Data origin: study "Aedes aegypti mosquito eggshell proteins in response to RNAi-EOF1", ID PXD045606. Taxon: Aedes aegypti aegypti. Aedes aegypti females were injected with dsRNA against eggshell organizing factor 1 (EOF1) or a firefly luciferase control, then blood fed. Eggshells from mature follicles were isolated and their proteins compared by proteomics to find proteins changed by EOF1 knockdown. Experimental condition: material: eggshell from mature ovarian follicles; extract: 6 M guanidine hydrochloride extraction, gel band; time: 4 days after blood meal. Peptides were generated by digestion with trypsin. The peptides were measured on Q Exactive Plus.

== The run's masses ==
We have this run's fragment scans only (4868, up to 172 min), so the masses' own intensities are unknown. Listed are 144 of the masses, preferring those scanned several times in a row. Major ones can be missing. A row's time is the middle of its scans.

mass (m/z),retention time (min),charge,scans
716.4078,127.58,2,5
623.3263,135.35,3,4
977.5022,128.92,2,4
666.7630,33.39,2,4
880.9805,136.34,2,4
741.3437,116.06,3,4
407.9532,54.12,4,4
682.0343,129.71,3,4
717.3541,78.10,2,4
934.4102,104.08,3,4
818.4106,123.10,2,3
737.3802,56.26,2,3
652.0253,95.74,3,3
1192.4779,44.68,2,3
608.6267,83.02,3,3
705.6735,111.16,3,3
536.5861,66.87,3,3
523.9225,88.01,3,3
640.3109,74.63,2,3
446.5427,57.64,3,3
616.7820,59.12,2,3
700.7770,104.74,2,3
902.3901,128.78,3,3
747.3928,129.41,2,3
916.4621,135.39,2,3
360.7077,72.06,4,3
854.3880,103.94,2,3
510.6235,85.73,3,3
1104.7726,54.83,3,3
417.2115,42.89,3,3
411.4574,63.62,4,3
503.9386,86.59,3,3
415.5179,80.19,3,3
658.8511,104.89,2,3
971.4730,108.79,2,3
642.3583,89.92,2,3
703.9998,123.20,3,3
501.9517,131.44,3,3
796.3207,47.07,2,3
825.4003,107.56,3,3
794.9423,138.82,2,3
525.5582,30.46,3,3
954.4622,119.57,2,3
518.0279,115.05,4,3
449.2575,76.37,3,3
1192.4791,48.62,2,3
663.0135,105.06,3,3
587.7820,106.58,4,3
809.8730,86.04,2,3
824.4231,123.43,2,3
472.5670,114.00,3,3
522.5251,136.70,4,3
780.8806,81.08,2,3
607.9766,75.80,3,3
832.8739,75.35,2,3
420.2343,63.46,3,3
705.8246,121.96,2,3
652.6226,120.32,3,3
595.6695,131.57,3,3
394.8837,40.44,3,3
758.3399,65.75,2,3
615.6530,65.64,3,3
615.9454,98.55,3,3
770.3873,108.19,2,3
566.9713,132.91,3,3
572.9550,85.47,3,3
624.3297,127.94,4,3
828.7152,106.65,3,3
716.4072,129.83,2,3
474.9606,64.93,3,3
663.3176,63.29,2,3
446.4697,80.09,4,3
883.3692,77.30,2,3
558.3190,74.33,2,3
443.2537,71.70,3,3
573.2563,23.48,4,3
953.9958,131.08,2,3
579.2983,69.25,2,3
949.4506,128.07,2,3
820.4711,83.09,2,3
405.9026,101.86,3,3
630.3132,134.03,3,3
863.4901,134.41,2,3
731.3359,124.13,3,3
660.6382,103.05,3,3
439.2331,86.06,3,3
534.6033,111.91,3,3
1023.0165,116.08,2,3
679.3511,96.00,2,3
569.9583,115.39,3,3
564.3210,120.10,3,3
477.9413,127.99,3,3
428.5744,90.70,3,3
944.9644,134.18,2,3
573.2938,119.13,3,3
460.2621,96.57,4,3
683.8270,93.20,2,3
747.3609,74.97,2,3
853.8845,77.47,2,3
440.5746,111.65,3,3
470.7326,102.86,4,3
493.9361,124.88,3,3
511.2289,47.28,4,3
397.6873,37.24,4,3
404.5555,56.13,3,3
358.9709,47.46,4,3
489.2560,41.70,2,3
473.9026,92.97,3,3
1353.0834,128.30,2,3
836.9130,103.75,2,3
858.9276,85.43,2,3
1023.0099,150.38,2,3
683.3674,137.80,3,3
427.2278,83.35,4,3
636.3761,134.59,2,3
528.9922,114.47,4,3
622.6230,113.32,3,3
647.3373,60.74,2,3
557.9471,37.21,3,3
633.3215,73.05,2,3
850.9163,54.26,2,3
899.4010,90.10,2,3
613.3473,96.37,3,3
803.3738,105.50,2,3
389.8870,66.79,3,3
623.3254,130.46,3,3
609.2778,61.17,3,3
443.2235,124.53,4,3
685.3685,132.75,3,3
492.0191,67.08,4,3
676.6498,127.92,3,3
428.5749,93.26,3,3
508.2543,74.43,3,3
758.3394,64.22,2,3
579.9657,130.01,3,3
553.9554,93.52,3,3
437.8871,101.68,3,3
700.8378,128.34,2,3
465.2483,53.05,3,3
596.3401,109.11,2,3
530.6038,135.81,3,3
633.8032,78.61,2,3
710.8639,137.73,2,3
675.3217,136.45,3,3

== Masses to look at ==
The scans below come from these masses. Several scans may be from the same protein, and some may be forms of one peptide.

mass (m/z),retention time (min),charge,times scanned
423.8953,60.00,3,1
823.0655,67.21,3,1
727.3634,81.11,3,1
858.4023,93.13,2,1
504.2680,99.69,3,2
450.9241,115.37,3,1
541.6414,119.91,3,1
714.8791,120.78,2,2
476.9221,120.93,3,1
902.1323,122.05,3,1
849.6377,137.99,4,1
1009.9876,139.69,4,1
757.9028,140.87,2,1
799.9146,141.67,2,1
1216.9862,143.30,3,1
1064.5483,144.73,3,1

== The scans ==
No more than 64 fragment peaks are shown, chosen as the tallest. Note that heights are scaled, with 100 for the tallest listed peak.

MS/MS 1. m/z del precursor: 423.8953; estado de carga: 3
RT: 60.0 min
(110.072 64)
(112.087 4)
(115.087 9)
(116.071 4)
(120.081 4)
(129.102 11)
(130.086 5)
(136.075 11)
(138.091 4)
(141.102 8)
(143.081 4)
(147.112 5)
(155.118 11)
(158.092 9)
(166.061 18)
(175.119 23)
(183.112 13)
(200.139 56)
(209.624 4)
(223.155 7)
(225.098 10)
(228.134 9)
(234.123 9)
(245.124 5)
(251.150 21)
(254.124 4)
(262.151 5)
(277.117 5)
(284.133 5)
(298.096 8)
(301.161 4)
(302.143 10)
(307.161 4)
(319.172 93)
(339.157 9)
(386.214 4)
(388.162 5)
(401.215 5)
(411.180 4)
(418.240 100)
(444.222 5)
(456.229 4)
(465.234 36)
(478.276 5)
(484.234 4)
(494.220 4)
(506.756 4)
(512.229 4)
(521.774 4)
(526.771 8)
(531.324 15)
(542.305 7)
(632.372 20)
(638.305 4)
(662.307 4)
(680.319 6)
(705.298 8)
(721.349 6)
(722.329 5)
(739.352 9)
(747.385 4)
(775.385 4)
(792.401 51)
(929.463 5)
Candidate: NLIHC[Carbamidomethyl]TLVGSR
Certainty: secure
Other possibilities: nothing close
Source protein: Putative pbp/gobp family (A0A0P6IU48)
Marked peaks: 418.240 y4, 319.172 y3, 110.072 imm H, 200.139 a2, 792.401 y7, 465.234 y8++, 175.119 y1, 251.150 internal-IH, 632.372 y6, 531.324 y5, 302.143 y3-NH3, 158.092 y1-NH3, 739.352 b6, 228.134 b2, 298.096 internal-HC[Carbamidomethyl], 223.155 internal-IH-CO, 721.349 b6-H2O, 722.329 b6-NH3, 478.276 b4, 262.151 y2, 245.124 y2-NH3, 929.463 y8, 401.215 y4-NH3, 512.229 internal-IHC[Carbamidomethyl]T, 521.774 y9++, 209.624 y4++, 301.161 y3-H2O, 456.229 y8-H2O++, 638.305 b5, 411.180 internal-IHC[Carbamidomethyl], 112.087 imm R-NH3

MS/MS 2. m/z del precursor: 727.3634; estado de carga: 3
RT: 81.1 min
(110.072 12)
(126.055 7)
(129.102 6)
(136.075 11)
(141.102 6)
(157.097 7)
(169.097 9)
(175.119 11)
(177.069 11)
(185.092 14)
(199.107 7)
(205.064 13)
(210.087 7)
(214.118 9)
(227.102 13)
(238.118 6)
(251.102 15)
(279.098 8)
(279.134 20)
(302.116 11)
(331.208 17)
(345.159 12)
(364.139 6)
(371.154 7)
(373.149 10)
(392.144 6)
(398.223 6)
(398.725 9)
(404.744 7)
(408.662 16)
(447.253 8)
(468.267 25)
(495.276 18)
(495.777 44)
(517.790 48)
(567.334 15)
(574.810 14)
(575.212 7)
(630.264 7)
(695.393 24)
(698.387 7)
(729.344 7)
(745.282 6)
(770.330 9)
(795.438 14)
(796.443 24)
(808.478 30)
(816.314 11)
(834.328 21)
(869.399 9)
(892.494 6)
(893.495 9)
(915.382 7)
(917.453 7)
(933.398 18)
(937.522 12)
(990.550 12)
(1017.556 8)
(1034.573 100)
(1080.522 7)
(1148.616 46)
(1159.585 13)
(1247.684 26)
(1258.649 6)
Candidate: M[Oxidation]GPASDSTAVVNPELQVHGVR
Certainty: secure
Other possibilities: nothing close
Source protein: a variant or close relative of AAEL011808-PA (AaeL_AAEL011808, Q16P01)
Marked peaks: 1034.573 y9, 517.790 y9++, 1148.616 y10, 808.478 y7, 1247.684 y11, 468.267 y4, 695.393 y6, 834.328 b9, 933.398 b10, 331.208 y3, 567.334 y5, 574.810 y10++, 205.064 b2, 227.102 internal-PE, 110.072 imm H, 937.522 y8, 345.159 a4, 175.119 y1, 816.314 b9-H2O, 302.116 b3, 177.069 a2, 373.149 b4, 869.399 b10-CH4SO, 169.097 internal-PA, 770.330 b9-CH4SO, 214.118 internal-VN, 1017.556 y9-NH3, 915.382 b10-H2O, 575.212 b6, 199.107 internal-PE-CO, 371.154 internal-PASD, 157.097 internal-GV, 404.744 y7++, 238.118 b3-CH4SO, 745.282 b8-H2O, 129.102 internal-GV-CO, 141.102 internal-PA-CO

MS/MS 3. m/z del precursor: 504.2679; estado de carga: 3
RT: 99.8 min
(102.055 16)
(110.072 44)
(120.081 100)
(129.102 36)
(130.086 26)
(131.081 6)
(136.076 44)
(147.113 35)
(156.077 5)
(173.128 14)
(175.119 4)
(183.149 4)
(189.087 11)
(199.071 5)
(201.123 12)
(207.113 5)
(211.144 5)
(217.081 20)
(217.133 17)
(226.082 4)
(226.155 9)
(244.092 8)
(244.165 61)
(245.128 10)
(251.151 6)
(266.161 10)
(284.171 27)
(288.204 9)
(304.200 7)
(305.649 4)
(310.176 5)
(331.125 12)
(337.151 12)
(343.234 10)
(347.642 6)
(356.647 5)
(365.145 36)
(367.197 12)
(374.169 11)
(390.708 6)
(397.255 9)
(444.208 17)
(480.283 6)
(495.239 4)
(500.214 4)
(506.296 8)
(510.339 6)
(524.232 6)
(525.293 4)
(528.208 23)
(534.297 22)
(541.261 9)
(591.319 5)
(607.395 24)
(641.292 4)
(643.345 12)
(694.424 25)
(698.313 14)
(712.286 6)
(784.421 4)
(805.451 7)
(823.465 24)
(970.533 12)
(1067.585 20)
Candidate: ISENPFESPLLHK
Certainty: secure
Other possibilities: nothing close
Source protein: AAEL011808-PA (AaeL_AAEL011808, Q16P01)
Marked peaks: 120.081 imm F, 110.072 imm H, 129.102 y1-H2O, 147.113 y1, 284.171 y2, 130.086 y1-NH3, 694.424 y6, 823.465 y7, 607.395 y5, 534.297 y9++, 1067.585 y9, 217.081 internal-SE, 444.208 b4, 217.133 internal-PF-CO, 102.055 imm E, 173.128 a2, 331.125 internal-SEN, 201.123 b2, 970.533 y8, 189.087 internal-SE-CO, 374.169 internal-PFE, 266.161 y2-H2O, 245.128 internal-PF, 397.255 y3, 541.261 b5, 244.092 internal-EN, 304.200 y5++, 805.451 y7-H2O, 510.339 y4, 524.232 b5-NH3, 251.151 internal-LH, 211.144 internal-PL, 199.071 internal-SE-H2O, 591.319 y10++, 183.149 internal-PL-CO, 525.293 y9-H2O++, 226.082 internal-EN-H2O

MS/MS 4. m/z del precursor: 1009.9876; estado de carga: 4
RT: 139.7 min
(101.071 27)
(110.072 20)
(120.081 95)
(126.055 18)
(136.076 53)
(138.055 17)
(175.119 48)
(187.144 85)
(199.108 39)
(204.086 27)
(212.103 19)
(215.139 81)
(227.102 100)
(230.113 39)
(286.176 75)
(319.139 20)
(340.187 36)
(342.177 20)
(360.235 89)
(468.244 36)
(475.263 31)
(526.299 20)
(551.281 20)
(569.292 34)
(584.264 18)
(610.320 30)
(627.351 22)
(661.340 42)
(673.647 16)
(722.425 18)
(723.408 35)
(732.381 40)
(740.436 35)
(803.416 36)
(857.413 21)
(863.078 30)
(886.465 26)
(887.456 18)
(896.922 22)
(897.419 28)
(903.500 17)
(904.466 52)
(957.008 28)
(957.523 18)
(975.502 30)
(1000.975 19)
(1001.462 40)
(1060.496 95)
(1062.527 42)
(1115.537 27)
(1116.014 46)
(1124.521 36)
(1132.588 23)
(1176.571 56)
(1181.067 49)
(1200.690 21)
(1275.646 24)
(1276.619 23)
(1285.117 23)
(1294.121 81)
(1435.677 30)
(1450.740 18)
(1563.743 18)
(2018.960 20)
Candidate: TLALNNLYTQFGNPELQTPETQQC[Carbamidomethyl]VNSATAAWDGKR
Certainty: secure
Other possibilities: nothing close
Source protein: Putative pbp/gobp family (A0A0P6IU48)
Marked peaks: 227.102 internal-PE, 1060.496 y19++, 120.081 imm F, 360.235 y3, 187.144 a2, 1294.121 y23++, 215.139 b2, 286.176 b3, 1176.571 y11, 136.076 imm Y, 904.466 y8, 1181.067 y21++, 175.119 y1, 1116.014 y20-NH3++, 661.340 y5, 1062.527 y10, 1001.462 y18-NH3++, 732.381 y6, 199.108 internal-TP, 230.113 internal-TQ, 468.244 internal-PELQ, 1124.521 y20++, 340.187 internal-PEL, 803.416 y7, 723.408 b7-NH3, 740.436 b7, 569.292 internal-PELQT, 475.263 y4, 863.078 y23+++, 975.502 y9, 1435.677 y13, 610.320 b6-NH3, 897.419 y16++ iso1, 1115.537 y20-H2O++, 101.071 imm Q, 886.465 b8-NH3, 1275.646 y12, 1285.117 y23-H2O++, 1132.588 b10, 896.922 y16++, 627.351 b6, 2018.960 y18, 319.139 internal-FGN, 342.177 internal-LNN, 212.103 internal-NP, 1000.975 y18-H2O++, 584.264 internal-PETQQ, 1563.743 y14, 1450.740 b13, 722.425 b7-H2O, 903.500 b8, 673.647 y18+++

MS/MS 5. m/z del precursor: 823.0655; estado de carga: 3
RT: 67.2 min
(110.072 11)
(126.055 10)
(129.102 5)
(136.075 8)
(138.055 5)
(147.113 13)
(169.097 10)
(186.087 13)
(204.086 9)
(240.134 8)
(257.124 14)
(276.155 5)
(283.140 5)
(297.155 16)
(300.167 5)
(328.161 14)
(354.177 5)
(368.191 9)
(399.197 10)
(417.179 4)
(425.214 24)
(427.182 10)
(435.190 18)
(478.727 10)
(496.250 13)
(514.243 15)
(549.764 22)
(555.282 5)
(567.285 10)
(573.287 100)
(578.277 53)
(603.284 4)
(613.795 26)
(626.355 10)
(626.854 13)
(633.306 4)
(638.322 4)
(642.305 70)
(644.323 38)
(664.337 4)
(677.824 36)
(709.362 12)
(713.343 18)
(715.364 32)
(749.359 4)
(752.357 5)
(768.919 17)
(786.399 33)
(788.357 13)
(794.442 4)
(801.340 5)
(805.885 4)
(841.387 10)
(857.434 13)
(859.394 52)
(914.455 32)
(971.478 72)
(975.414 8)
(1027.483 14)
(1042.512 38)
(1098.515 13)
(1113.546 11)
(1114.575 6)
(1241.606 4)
Candidate: LSSM[Oxidation]PAGGAAPAAGAGAAAGGAAAAPAEEK
Certainty: secure
Other possibilities: nothing close
Source protein: Large ribosomal subunit protein P2 (AaeL_AAEL014583, Q16FZ2)
Marked peaks: 573.287 y5, 971.478 y11, 859.394 b10, 644.323 y6, 1042.512 y12, 786.399 y8, 914.455 y10, 715.364 y7, 425.214 internal-PAGGAA, 435.190 b4, 297.155 internal-GAAP, 257.124 internal-AGGA, 1027.483 b12, 788.357 b9, 857.434 y9, 186.087 internal-AGG, 147.113 y1, 1098.515 b13, 1113.546 y13, 169.097 internal-PA, 841.387 b10-H2O, 427.182 internal-PAEE, 368.191 internal-PAAGA, 240.134 internal-AAP, 129.102 y1-H2O, 555.282 y5-H2O, 283.140 internal-PAGG, 354.177 internal-PAGGA, 276.155 y2, 417.179 b4-H2O, 603.284 b6, 1241.606 y15

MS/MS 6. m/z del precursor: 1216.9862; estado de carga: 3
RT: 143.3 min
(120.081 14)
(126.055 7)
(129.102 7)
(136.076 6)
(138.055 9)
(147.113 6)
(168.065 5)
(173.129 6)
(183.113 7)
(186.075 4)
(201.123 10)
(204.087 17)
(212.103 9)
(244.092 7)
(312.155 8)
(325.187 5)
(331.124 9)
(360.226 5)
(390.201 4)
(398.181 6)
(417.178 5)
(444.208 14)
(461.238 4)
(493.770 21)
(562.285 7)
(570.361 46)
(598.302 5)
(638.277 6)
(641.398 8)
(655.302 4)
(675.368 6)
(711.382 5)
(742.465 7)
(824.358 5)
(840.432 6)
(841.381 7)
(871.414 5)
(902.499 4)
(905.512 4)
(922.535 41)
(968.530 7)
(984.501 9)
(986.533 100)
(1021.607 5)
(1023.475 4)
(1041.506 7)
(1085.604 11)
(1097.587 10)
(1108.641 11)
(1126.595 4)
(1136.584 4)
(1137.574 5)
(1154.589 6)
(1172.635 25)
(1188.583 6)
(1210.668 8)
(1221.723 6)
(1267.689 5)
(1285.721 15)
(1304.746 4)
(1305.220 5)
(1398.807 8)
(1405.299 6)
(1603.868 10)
Candidate: LSENPNWTVLLLEAGKEENLLLSVPM[Oxidation]TAPLNVK
Certainty: secure
Other possibilities: nothing close
Source protein: AAEL011808-PA (AaeL_AAEL011808, Q16P01)
Marked peaks: 986.533 y9, 570.361 y5, 922.535 y9-CH4SO, 1172.635 y11, 493.770 y9++, 1285.721 y12, 444.208 b4, 1085.604 y10, 1108.641 y11-CH4SO, 201.123 b2, 212.103 internal-NP, 331.124 internal-SEN, 312.155 b3-H2O, 1398.807 y13, 641.398 y6, 968.530 y9-H2O, 244.092 internal-EN, 183.113 b2-H2O, 841.381 b7, 129.102 y1-H2O, 1041.506 b9, 398.181 internal-PNW, 1221.723 y12-CH4SO, 147.113 y1, 1154.589 b10, 638.277 b6-NH3, 173.129 a2, 360.226 y3, 417.178 internal-PM[Oxidation]TA, 325.187 internal-PLN, 824.358 b7-NH3, 598.302 internal-PNWTV, 711.382 internal-PNWTVL, 1021.607 y10-CH4SO, 1136.584 b10-H2O, 1126.595 y21-NH3++, 655.302 b6, 1304.746 y24++

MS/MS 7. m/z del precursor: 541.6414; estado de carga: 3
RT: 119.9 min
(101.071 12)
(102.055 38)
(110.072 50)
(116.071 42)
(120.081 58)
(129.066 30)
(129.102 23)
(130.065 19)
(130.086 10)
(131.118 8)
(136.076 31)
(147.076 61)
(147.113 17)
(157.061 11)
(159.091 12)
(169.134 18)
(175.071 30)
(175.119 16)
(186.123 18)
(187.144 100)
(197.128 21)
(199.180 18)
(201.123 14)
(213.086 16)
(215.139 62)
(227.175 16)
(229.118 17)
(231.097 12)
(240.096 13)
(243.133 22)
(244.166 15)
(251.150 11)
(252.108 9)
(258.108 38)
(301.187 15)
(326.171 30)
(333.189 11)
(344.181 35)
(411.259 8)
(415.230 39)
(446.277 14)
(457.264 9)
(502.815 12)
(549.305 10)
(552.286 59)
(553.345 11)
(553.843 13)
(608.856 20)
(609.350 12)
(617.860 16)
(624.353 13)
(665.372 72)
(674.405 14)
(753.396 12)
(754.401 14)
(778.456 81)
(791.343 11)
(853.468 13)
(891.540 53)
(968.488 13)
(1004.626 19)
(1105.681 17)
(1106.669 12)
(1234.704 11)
Candidate: SSTLETLLLLHNGPK
Certainty: secure
Other possibilities: nothing close
Source protein: AAEL002815-PA (AaeL_AAEL002815, A0A1S4F354)
Marked peaks: 187.144 internal-TL-CO, 778.456 y7, 665.372 y6, 215.139 internal-TL, 147.076 a2, 552.286 y5, 891.540 y8, 110.072 imm H, 415.230 y4, 102.055 imm E, 258.108 b3-H2O, 344.181 internal-TLE, 175.071 b2, 326.171 internal-TLE-H2O, 129.102 y1-H2O, 243.133 internal-LE, 197.128 internal-TL-H2O, 608.856 y11-H2O++, 1004.626 y9, 199.180 internal-LL-CO, 1105.681 y10, 147.113 y1, 213.086 internal-ET-H2O, 617.860 y11++, 227.175 internal-LL, 244.166 y2, 301.187 y3, 446.277 y8++, 674.405 y12++, 553.843 y10++ iso1, 609.350 y11-NH3++, 231.097 internal-ET, 502.815 y9++, 251.150 internal-LH, 553.345 y10++, 1234.704 y11, 157.061 b2-H2O, 333.189 y6++, 130.086 y1-NH3, 457.264 internal-LETL, 252.108 internal-HN

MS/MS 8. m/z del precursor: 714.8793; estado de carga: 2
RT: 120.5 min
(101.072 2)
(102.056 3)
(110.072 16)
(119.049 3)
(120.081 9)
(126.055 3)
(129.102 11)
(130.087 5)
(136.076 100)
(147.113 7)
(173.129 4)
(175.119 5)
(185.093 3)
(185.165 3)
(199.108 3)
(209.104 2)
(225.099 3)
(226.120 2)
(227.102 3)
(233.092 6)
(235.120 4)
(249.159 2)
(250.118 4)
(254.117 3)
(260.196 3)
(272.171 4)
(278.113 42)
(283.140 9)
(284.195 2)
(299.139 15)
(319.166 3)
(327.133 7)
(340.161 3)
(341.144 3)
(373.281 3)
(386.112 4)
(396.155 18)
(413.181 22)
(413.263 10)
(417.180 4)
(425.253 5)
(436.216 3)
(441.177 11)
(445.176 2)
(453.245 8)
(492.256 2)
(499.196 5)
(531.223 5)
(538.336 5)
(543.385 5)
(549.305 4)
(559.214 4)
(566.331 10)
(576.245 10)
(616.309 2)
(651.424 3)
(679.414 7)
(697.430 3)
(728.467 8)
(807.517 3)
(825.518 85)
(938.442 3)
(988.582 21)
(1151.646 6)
Candidate: GGYYYPGQGLLLK
Certainty: secure
Other possibilities: nothing close
Source protein: Putative pbp/gobp family (A0A0P6IU48)
Marked peaks: 136.076 imm Y, 825.518 y8, 278.113 b3, 413.181 a4, 988.582 y9, 299.139 internal-YY-CO, 441.177 b4, 129.102 y1-H2O, 566.331 internal-PGQGLL, 413.263 y8++, 283.140 internal-PGQ, 453.245 internal-PGQGL, 728.467 y7, 327.133 internal-YY, 147.113 y1, 1151.646 y10, 543.385 y5, 130.087 y1-NH3, 250.118 a3, 260.196 y2, 373.281 y3, 340.161 internal-PGQG, 101.072 imm Q, 284.195 internal-GLL

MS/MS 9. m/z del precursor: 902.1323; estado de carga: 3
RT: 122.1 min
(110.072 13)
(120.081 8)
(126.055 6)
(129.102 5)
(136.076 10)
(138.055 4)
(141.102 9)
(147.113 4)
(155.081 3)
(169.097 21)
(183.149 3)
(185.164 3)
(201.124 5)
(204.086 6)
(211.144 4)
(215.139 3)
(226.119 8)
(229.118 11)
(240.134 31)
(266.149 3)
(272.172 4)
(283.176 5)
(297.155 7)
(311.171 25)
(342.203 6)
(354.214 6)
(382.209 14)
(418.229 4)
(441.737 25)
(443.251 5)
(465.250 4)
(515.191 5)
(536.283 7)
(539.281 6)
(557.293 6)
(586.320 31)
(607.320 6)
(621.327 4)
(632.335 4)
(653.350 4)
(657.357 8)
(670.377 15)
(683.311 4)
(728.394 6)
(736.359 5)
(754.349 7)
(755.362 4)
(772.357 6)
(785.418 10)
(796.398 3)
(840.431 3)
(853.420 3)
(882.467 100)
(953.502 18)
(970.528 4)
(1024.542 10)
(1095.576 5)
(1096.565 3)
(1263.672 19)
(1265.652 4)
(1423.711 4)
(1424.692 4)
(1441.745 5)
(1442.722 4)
Candidate: DLITNIGSGVGTGGGAAPAAAAPGAAPAAAEK
Certainty: secure
Other possibilities: nothing close
Source protein: Large ribosomal subunit protein P1 (AaeL_AAEL005027, A0A1S4F9C1)
Marked peaks: 882.467 y10, 586.320 y6, 240.134 internal-AAP, 441.737 y10++, 311.171 internal-AAPA, 169.097 internal-AP, 1263.672 y15, 953.502 y11, 670.377 b6, 382.209 internal-PAAAA, 229.118 b2, 785.418 y9, 1024.542 y12, 141.102 internal-AP-CO, 657.357 y7, 226.119 internal-APG, 297.155 internal-GAAP, 728.394 y8, 342.203 b3, 539.281 b5-H2O, 557.293 b5, 129.102 y1-H2O, 201.124 a2, 1095.576 y13, 443.251 b4, 632.335 y15++, 970.528 b10, 1424.692 b17-NH3, 1423.711 b17-H2O, 418.229 y4, 147.113 y1, 653.350 b6-NH3, 215.139 internal-IT, 155.081 internal-PG

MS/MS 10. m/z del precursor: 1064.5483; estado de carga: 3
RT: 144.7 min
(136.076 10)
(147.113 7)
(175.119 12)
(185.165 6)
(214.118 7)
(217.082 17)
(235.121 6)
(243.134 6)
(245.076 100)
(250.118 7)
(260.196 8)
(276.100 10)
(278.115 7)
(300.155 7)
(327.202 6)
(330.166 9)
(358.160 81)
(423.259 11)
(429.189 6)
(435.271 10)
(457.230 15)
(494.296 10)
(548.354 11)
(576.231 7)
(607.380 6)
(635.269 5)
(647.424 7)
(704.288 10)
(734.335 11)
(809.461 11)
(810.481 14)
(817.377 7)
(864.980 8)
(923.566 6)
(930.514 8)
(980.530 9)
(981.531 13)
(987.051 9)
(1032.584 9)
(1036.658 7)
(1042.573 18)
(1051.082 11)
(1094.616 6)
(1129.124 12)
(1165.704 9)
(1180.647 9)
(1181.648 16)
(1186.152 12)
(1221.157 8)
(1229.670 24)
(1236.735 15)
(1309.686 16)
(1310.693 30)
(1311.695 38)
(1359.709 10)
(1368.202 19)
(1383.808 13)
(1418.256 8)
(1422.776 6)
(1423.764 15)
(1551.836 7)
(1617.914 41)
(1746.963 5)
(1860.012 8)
Candidate: DELVNYSNGVQLNQPHFAELLYVIFIR
Certainty: probable
Other possibilities: nothing close
Source protein: Putative pbp/gobp family (A0A0P6IU48)
Marked peaks: 245.076 b2, 358.160 b3, 1617.914 y13, 1229.670 y21++, 1042.573 y17-NH3++, 217.082 a2, 457.230 b4, 1236.735 y10, 810.481 y6, 1383.808 y11, 175.119 y1, 1129.124 y19++, 1186.152 y20++, 548.354 y4, 1051.082 y17++, 809.461 y13++, 734.335 b6, 435.271 y3, 136.076 imm Y, 1359.709 y23-NH3++, 987.051 y16++, 330.166 a3, 1165.704 y9, 1221.157 y21-NH3++, 930.514 y15++, 1860.012 y15, 864.980 y14-NH3++, 647.424 y5, 250.118 internal-NY-CO, 278.115 internal-NY, 1036.658 y8, 214.118 internal-VN, 327.202 internal-LVN, 243.134 internal-EL, 235.121 internal-PH, 923.566 y7

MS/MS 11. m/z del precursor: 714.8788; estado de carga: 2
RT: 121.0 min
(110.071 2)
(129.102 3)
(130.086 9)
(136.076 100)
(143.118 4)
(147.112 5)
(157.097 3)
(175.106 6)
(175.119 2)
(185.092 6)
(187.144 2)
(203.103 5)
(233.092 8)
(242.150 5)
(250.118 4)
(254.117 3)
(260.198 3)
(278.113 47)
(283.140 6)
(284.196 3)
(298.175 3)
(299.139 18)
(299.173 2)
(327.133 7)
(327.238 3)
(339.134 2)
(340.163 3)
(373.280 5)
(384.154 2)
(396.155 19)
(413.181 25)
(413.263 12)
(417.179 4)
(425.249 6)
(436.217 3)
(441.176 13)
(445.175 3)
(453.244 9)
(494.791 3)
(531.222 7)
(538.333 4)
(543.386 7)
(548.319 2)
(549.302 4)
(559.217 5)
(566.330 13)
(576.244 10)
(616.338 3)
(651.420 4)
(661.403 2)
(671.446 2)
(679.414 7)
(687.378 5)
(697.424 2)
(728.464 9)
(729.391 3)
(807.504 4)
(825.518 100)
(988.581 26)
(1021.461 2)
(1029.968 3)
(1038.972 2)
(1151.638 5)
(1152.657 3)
Same precursor as scan 8. The peaks in common include that scan's y2, y3, y5, y7, y8, y8++, y9 and y10.
Candidate: GGYYYPGQGLLLK
Certainty: secure
Other possibilities: nothing close
Source protein: Putative pbp/gobp family (A0A0P6IU48)
Marked peaks: 136.076 imm Y, 825.518 y8, 278.113 b3, 988.581 y9, 413.181 a4, 299.139 internal-YY-CO, 441.176 b4, 566.330 internal-PGQGLL, 413.263 y8++, 130.086 y1-NH3, 453.244 internal-PGQGL, 728.464 y7, 327.133 internal-YY, 543.386 y5, 283.140 internal-PGQ, 147.112 y1, 373.280 y3, 1151.638 y10, 250.118 a3, 340.163 internal-PGQG, 260.198 y2, 284.196 internal-GLL, 494.791 y9++, 129.102 y1-H2O, 299.173 internal-QGL, 671.446 y6, 384.154 internal-GYY

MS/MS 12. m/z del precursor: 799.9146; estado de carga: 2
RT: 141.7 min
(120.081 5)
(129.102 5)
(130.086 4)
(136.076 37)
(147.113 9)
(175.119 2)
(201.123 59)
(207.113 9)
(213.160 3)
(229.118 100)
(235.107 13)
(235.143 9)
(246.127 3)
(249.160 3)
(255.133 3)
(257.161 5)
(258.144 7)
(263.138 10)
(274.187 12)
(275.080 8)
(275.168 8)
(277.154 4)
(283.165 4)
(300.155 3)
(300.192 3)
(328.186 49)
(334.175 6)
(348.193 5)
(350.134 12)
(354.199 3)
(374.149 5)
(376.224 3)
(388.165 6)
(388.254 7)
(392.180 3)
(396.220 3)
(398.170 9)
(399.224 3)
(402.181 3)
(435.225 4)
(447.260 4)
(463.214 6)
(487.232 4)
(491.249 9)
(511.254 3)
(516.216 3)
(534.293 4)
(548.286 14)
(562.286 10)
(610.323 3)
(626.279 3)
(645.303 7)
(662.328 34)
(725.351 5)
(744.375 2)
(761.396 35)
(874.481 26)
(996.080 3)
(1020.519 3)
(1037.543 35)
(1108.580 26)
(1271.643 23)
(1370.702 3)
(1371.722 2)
Candidate: DLVYAYLVNC[Carbamidomethyl]LQK
Certainty: secure
Other possibilities: nothing close
Source protein: Putative pbp/gobp family (A0A0P6IU48)
Marked peaks: 229.118 b2, 201.123 a2, 328.186 b3, 136.076 imm Y, 761.396 y6, 1037.543 y8, 662.328 y5, 1108.580 y9, 874.481 y7, 1271.643 y10, 548.286 y4, 235.107 internal-YA, 263.138 internal-VY, 562.286 b5, 235.143 internal-VY-CO, 147.113 y1, 207.113 internal-YA-CO, 491.249 b4, 398.170 internal-YAY, 275.168 y2, 275.080 internal-NC[Carbamidomethyl], 388.254 y3, 645.303 y5-NH3, 258.144 y2-NH3, 334.175 internal-VYA, 388.165 internal-NC[Carbamidomethyl]L, 725.351 b6, 257.161 y2-H2O, 129.102 y1-H2O, 374.149 internal-VNC[Carbamidomethyl], 348.193 internal-AYL, 130.086 y1-NH3, 534.293 a5, 277.154 internal-YL, 487.232 internal-LVNC[Carbamidomethyl], 447.260 internal-LVYA, 376.224 internal-LVY, 213.160 internal-LV, 511.254 internal-YAYL, 1020.519 y8-NH3, 249.160 internal-YL-CO, 300.192 a3, 1370.702 y11, 402.181 internal-C[Carbamidomethyl]LQ, 744.375 y6-NH3

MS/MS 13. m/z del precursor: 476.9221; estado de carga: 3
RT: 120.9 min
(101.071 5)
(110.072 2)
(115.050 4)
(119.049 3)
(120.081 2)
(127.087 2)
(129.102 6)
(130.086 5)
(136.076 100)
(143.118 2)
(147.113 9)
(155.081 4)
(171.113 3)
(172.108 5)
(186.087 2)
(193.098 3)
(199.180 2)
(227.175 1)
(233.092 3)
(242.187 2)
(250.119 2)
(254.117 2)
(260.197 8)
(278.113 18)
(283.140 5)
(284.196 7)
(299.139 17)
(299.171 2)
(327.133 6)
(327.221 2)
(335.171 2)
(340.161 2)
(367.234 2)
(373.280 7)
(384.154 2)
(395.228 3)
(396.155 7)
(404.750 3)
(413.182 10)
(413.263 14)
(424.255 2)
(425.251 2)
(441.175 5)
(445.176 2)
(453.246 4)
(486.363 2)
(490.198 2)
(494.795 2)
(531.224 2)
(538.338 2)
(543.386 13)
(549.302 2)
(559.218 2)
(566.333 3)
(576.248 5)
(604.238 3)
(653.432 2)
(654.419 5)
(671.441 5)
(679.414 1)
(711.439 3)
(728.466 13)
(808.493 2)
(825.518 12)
Same neutral mass as scan 8, in a different charge state and at about the same time. Recurring here: scan 8's b4, y1, y2, y3, y5, y7, y8 and y8++.
Candidate: GGYYYPGQGLLLK
Certainty: secure
Other possibilities: nothing close
Source protein: Putative pbp/gobp family (A0A0P6IU48)
Marked peaks: 136.076 imm Y, 278.113 b3, 299.139 internal-YY-CO, 413.263 y8++, 728.466 y7, 543.386 y5, 825.518 y8, 413.182 a4, 147.113 y1, 260.197 y2, 373.280 y3, 284.196 internal-GLL, 129.102 y1-H2O, 327.133 internal-YY, 283.140 internal-PGQ, 441.175 b4, 576.248 a5, 130.086 y1-NH3, 654.419 y6-NH3, 671.441 y6, 101.071 imm Q, 115.050 b2, 155.081 internal-PG, 453.246 internal-PGQGL, 604.238 b5, 566.333 internal-PGQGLL, 711.439 y7-NH3, 404.750 y8-NH3++, 171.113 internal-GL, 299.171 internal-QGL, 384.154 internal-GYY, 143.118 internal-GL-CO, 808.493 y8-NH3, 250.119 a3, 186.087 internal-GQ, 127.087 internal-PG-CO, 490.198 internal-YYY, 242.187 y2-H2O, 340.161 internal-PGQG, 494.795 y9++, 199.180 internal-LL-CO, 486.363 y4, 227.175 internal-LL

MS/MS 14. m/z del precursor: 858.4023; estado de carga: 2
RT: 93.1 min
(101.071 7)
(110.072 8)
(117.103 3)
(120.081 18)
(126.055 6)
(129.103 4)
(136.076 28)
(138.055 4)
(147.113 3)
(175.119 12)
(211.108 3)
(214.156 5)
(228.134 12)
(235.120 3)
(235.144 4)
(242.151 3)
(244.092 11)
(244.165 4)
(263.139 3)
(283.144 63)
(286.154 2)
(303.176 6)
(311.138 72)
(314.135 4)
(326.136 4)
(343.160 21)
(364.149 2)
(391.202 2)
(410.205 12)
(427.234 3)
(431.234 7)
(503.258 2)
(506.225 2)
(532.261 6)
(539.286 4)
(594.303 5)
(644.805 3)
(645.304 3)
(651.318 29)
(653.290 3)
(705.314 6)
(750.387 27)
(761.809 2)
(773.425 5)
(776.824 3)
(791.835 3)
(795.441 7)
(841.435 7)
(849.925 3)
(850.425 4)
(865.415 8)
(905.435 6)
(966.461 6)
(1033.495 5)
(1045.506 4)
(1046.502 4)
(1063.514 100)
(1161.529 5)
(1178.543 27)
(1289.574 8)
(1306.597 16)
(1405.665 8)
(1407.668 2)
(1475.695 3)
Candidate: FYVQDPTDVGYQQR
Certainty: secure
Other possibilities: nothing close
Source protein: AAEL004856-PA (AaeL_AAEL004856, A0A1S4F8U2)
Marked peaks: 1063.514 y9, 311.138 b2, 283.144 a2, 651.318 y5, 136.076 imm Y, 1178.543 y10, 750.387 y6, 343.160 internal-VQD, 120.081 imm F, 1306.597 y11, 410.205 b3, 175.119 y1, 228.134 internal-VQ, 244.092 internal-QD, 1289.574 y11-NH3, 865.415 y7, 1405.665 y12, 101.071 imm Q, 431.234 y3, 532.261 y9++, 966.461 y8, 303.176 y2, 594.303 y4, 1046.502 y9-H2O iso1, 314.135 internal-DPT, 1045.506 y9-H2O, 235.144 internal-YV-CO, 263.139 internal-YV, 653.290 b5, 286.154 y2-NH3, 506.225 internal-YVQD

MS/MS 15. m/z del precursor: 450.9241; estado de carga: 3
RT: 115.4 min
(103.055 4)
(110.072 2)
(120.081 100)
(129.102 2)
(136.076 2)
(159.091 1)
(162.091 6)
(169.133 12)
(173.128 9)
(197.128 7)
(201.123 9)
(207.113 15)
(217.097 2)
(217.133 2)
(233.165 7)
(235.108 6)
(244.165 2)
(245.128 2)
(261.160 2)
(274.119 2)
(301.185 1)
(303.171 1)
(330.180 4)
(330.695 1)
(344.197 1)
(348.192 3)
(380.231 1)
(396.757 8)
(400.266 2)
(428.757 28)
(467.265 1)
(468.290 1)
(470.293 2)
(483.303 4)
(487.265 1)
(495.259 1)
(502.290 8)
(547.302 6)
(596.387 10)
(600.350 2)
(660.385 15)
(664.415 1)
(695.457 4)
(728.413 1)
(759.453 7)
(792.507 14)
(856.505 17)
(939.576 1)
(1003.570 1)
Candidate: FSLFPVIM[Oxidation]RPK
Certainty: secure
Other possibilities: nothing close
Source protein: AAEL011808-PA (AaeL_AAEL011808, Q16P01)
Marked peaks: 120.081 imm F, 428.757 y7++, 856.505 y7, 660.385 y5, 207.113 a2, 792.507 y7-CH4SO, 169.133 internal-PV-CO, 596.387 y5-CH4SO, 201.123 internal-SL, 173.128 internal-SL-CO, 502.290 y8++, 396.757 y7-CH4SO++, 197.128 internal-PV, 233.165 internal-LF-CO, 759.453 y6, 547.302 y4, 235.108 b2, 483.303 y4-CH4SO, 330.180 b3-H2O, 695.457 y6-CH4SO, 348.192 b3, 470.293 y8-CH4SO++, 217.133 internal-FP-CO, 217.097 b2-H2O, 245.128 internal-FP, 244.165 y2, 261.160 internal-LF, 400.266 y3, 129.102 y1-H2O, 380.231 y6++, 467.265 a4, 939.576 y8-CH4SO, 330.695 y5++, 1003.570 y8, 495.259 b4, 344.197 internal-FPV

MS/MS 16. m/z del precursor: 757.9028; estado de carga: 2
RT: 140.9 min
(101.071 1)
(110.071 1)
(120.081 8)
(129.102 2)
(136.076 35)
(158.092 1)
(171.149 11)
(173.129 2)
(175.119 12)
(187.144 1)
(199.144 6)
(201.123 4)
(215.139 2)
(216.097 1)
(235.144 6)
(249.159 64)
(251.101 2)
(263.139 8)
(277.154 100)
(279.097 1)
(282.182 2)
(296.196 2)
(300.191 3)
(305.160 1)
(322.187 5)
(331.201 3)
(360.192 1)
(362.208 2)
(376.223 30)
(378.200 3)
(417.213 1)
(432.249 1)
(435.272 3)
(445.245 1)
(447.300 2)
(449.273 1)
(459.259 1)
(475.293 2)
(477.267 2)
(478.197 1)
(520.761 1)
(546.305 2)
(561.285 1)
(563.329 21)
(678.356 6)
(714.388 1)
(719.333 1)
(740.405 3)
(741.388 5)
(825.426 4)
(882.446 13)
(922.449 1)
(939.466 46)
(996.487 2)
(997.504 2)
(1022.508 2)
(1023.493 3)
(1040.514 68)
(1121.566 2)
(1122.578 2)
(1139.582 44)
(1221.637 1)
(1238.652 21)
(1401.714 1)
Candidate: LYVVTGGFDQLFR
Certainty: secure
Other possibilities: nothing close
Source protein: AAEL004856-PA (AaeL_AAEL004856, A0A1S4F8U2)
Marked peaks: 277.154 b2, 1040.514 y9, 249.159 a2, 939.466 y8, 1139.582 y10, 136.076 imm Y, 376.223 b3, 563.329 y4, 1238.652 y11, 882.446 y7, 175.119 y1, 171.149 internal-VV-CO, 120.081 imm F, 263.139 internal-YV, 678.356 y5, 199.144 internal-VV, 235.144 internal-YV-CO, 322.187 y2, 201.123 internal-VT, 825.426 y6, 300.191 internal-VVT, 1023.493 y9-NH3, 435.272 y3, 282.182 internal-VVT-H2O, 475.293 b4, 362.208 internal-YVV, 173.129 internal-VT-CO, 546.305 y4-NH3, 1022.508 y9-H2O, 1122.578 y10-H2O iso1, 1121.566 y10-H2O, 1401.714 y12, 922.449 y8-NH3, 216.097 internal-TGG, 101.071 imm Q, 520.761 y9++, 158.092 y1-NH3, 561.285 y10-H2O++, 305.160 y2-NH3

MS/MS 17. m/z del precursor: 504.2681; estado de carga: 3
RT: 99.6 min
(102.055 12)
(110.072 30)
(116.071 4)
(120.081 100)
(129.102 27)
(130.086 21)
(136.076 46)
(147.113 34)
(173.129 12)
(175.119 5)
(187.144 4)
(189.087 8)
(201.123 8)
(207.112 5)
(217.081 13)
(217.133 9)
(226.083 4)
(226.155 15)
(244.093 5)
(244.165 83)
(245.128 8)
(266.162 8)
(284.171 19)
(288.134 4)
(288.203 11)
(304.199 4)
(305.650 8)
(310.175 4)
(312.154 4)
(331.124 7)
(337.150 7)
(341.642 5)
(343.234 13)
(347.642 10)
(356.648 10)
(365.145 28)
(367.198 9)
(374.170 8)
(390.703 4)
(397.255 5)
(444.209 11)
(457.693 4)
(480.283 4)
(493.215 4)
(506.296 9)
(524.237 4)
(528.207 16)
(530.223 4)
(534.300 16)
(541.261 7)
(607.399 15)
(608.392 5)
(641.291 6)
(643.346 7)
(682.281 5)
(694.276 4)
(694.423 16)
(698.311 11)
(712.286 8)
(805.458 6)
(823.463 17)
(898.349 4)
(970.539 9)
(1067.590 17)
The same precursor as scan 3 and at about the same time. Shared peaks include scan 3's y2, y3, y5++, y6, y7, y8, y9 and y9++.
Candidate: ISENPFESPLLHK
Certainty: secure
Other possibilities: nothing close
Source protein: AAEL011808-PA (AaeL_AAEL011808, Q16P01)
Marked peaks: 120.081 imm F, 147.113 y1, 110.072 imm H, 129.102 y1-H2O, 130.086 y1-NH3, 284.171 y2, 823.463 y7, 1067.590 y9, 534.300 y9++, 694.423 y6, 217.081 internal-SE, 102.055 imm E, 173.129 a2, 444.209 b4, 970.539 y8, 217.133 internal-PF-CO, 266.162 y2-H2O, 245.128 internal-PF, 201.123 b2, 189.087 internal-SE-CO, 374.170 internal-PFE, 331.124 internal-SEN, 541.261 b5, 805.458 y7-H2O, 397.255 y3, 244.093 internal-EN, 524.237 b5-NH3, 304.199 y5++, 226.083 internal-EN-H2O, 312.154 b3-H2O

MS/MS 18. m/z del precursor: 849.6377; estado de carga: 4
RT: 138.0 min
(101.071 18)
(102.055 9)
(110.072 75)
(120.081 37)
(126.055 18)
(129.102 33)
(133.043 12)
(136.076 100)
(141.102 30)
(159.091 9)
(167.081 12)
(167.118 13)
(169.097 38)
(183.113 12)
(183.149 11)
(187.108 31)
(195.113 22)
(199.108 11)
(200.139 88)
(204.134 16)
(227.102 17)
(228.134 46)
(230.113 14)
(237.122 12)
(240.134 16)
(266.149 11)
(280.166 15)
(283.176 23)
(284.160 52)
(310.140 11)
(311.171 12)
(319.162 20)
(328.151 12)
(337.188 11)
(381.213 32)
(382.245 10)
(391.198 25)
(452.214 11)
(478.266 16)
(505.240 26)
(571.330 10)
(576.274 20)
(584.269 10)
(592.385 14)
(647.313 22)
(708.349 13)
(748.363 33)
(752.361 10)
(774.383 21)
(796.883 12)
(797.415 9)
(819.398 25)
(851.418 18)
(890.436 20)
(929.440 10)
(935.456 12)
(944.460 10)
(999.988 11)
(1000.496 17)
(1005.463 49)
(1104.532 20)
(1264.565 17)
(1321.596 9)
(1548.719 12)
Candidate: NLYTQFGHPELM[Oxidation]TPETQQC[Carbamidomethyl]VDAATAAWDGK
Certainty: probable
Other possibilities: nothing close
Source protein: Putative pbp/gobp family (A0A0P6IU48)
Marked peaks: 136.076 imm Y, 200.139 a2, 110.072 imm H, 1005.463 y10, 228.134 b2, 120.081 imm F, 129.102 y1-H2O, 748.363 y7, 187.108 y2-NH3, 505.240 y4, 819.398 y8, 391.198 b3, 647.313 y6, 1104.532 y11, 576.274 y5, 890.436 y9, 319.162 y3, 101.071 imm Q, 227.102 internal-PE, 1264.565 y12, 204.134 y2, 230.113 internal-TQ, 133.043 imm C(cam), 1548.719 b13, 328.151 internal-TPE, 199.108 internal-TP, 310.140 internal-TPE-H2O, 584.269 internal-PETQQ, 102.055 imm E, 159.091 imm W

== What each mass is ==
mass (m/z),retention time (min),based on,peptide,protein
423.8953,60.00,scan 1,NLIHC[Carbamidomethyl]TLVGSR,Putative pbp/gobp family (A0A0P6IU48)
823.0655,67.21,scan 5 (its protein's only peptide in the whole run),LSSM[Oxidation]PAGGAAPAAGAGAAAGGAAAAPAEEK,Large ribosomal subunit protein P2 (Q16FZ2) (rests on one peptide)
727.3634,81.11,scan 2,M[Oxidation]GPASDSTAVVNPELQVHGVR,a variant or close relative of AAEL011808-PA (Q16P01)
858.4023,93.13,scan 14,FYVQDPTDVGYQQR,AAEL004856-PA (A0A1S4F8U2)
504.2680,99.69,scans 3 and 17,ISENPFESPLLHK,AAEL011808-PA (Q16P01)
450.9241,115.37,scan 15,FSLFPVIM[Oxidation]RPK,AAEL011808-PA (Q16P01)
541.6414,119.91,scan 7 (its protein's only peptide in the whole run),SSTLETLLLLHNGPK,AAEL002815-PA (A0A1S4F354) (rests on one peptide)
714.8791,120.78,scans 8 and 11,GGYYYPGQGLLLK,Putative pbp/gobp family (A0A0P6IU48)
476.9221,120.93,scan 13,GGYYYPGQGLLLK,Putative pbp/gobp family (A0A0P6IU48)
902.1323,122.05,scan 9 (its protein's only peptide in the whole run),DLITNIGSGVGTGGGAAPAAAAPGAAPAAAEK,Large ribosomal subunit protein P1 (A0A1S4F9C1) (rests on one peptide)
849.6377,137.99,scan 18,NLYTQFGHPELM[Oxidation]TPETQQC[Carbamidomethyl]VDAATAAWDGK,Putative pbp/gobp family (A0A0P6IU48)
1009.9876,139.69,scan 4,TLALNNLYTQFGNPELQTPETQQC[Carbamidomethyl]VNSATAAWDGKR,Putative pbp/gobp family (A0A0P6IU48)
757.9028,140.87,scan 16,LYVVTGGFDQLFR,AAEL004856-PA (A0A1S4F8U2)
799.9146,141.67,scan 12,DLVYAYLVNC[Carbamidomethyl]LQK,Putative pbp/gobp family (A0A0P6IU48)
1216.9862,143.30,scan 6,LSENPNWTVLLLEAGKEENLLLSVPM[Oxidation]TAPLNVK,AAEL011808-PA (Q16P01)
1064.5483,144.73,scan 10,DELVNYSNGVQLNQPHFAELLYVIFIR,Putative pbp/gobp family (A0A0P6IU48)

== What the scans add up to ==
- Scans 1, 4, 8, 10, 11, 12, 13 and 18: 6 peptides of Putative pbp/gobp family (A0A0P6IU48). These scans cover residues 66-76, 168-194, 204-239, 480-522 and 526-538 of its 593 residues.
- Scans 2, 3, 6, 15 and 17: 4 peptides of AAEL011808-PA (AaeL_AAEL011808, Q16P01) or of its close relatives.
- Scans 14 and 16: 2 peptides of AAEL004856-PA (AaeL_AAEL004856, A0A1S4F8U2). These scans cover residues 74-87 and 194-206 of its 255 residues.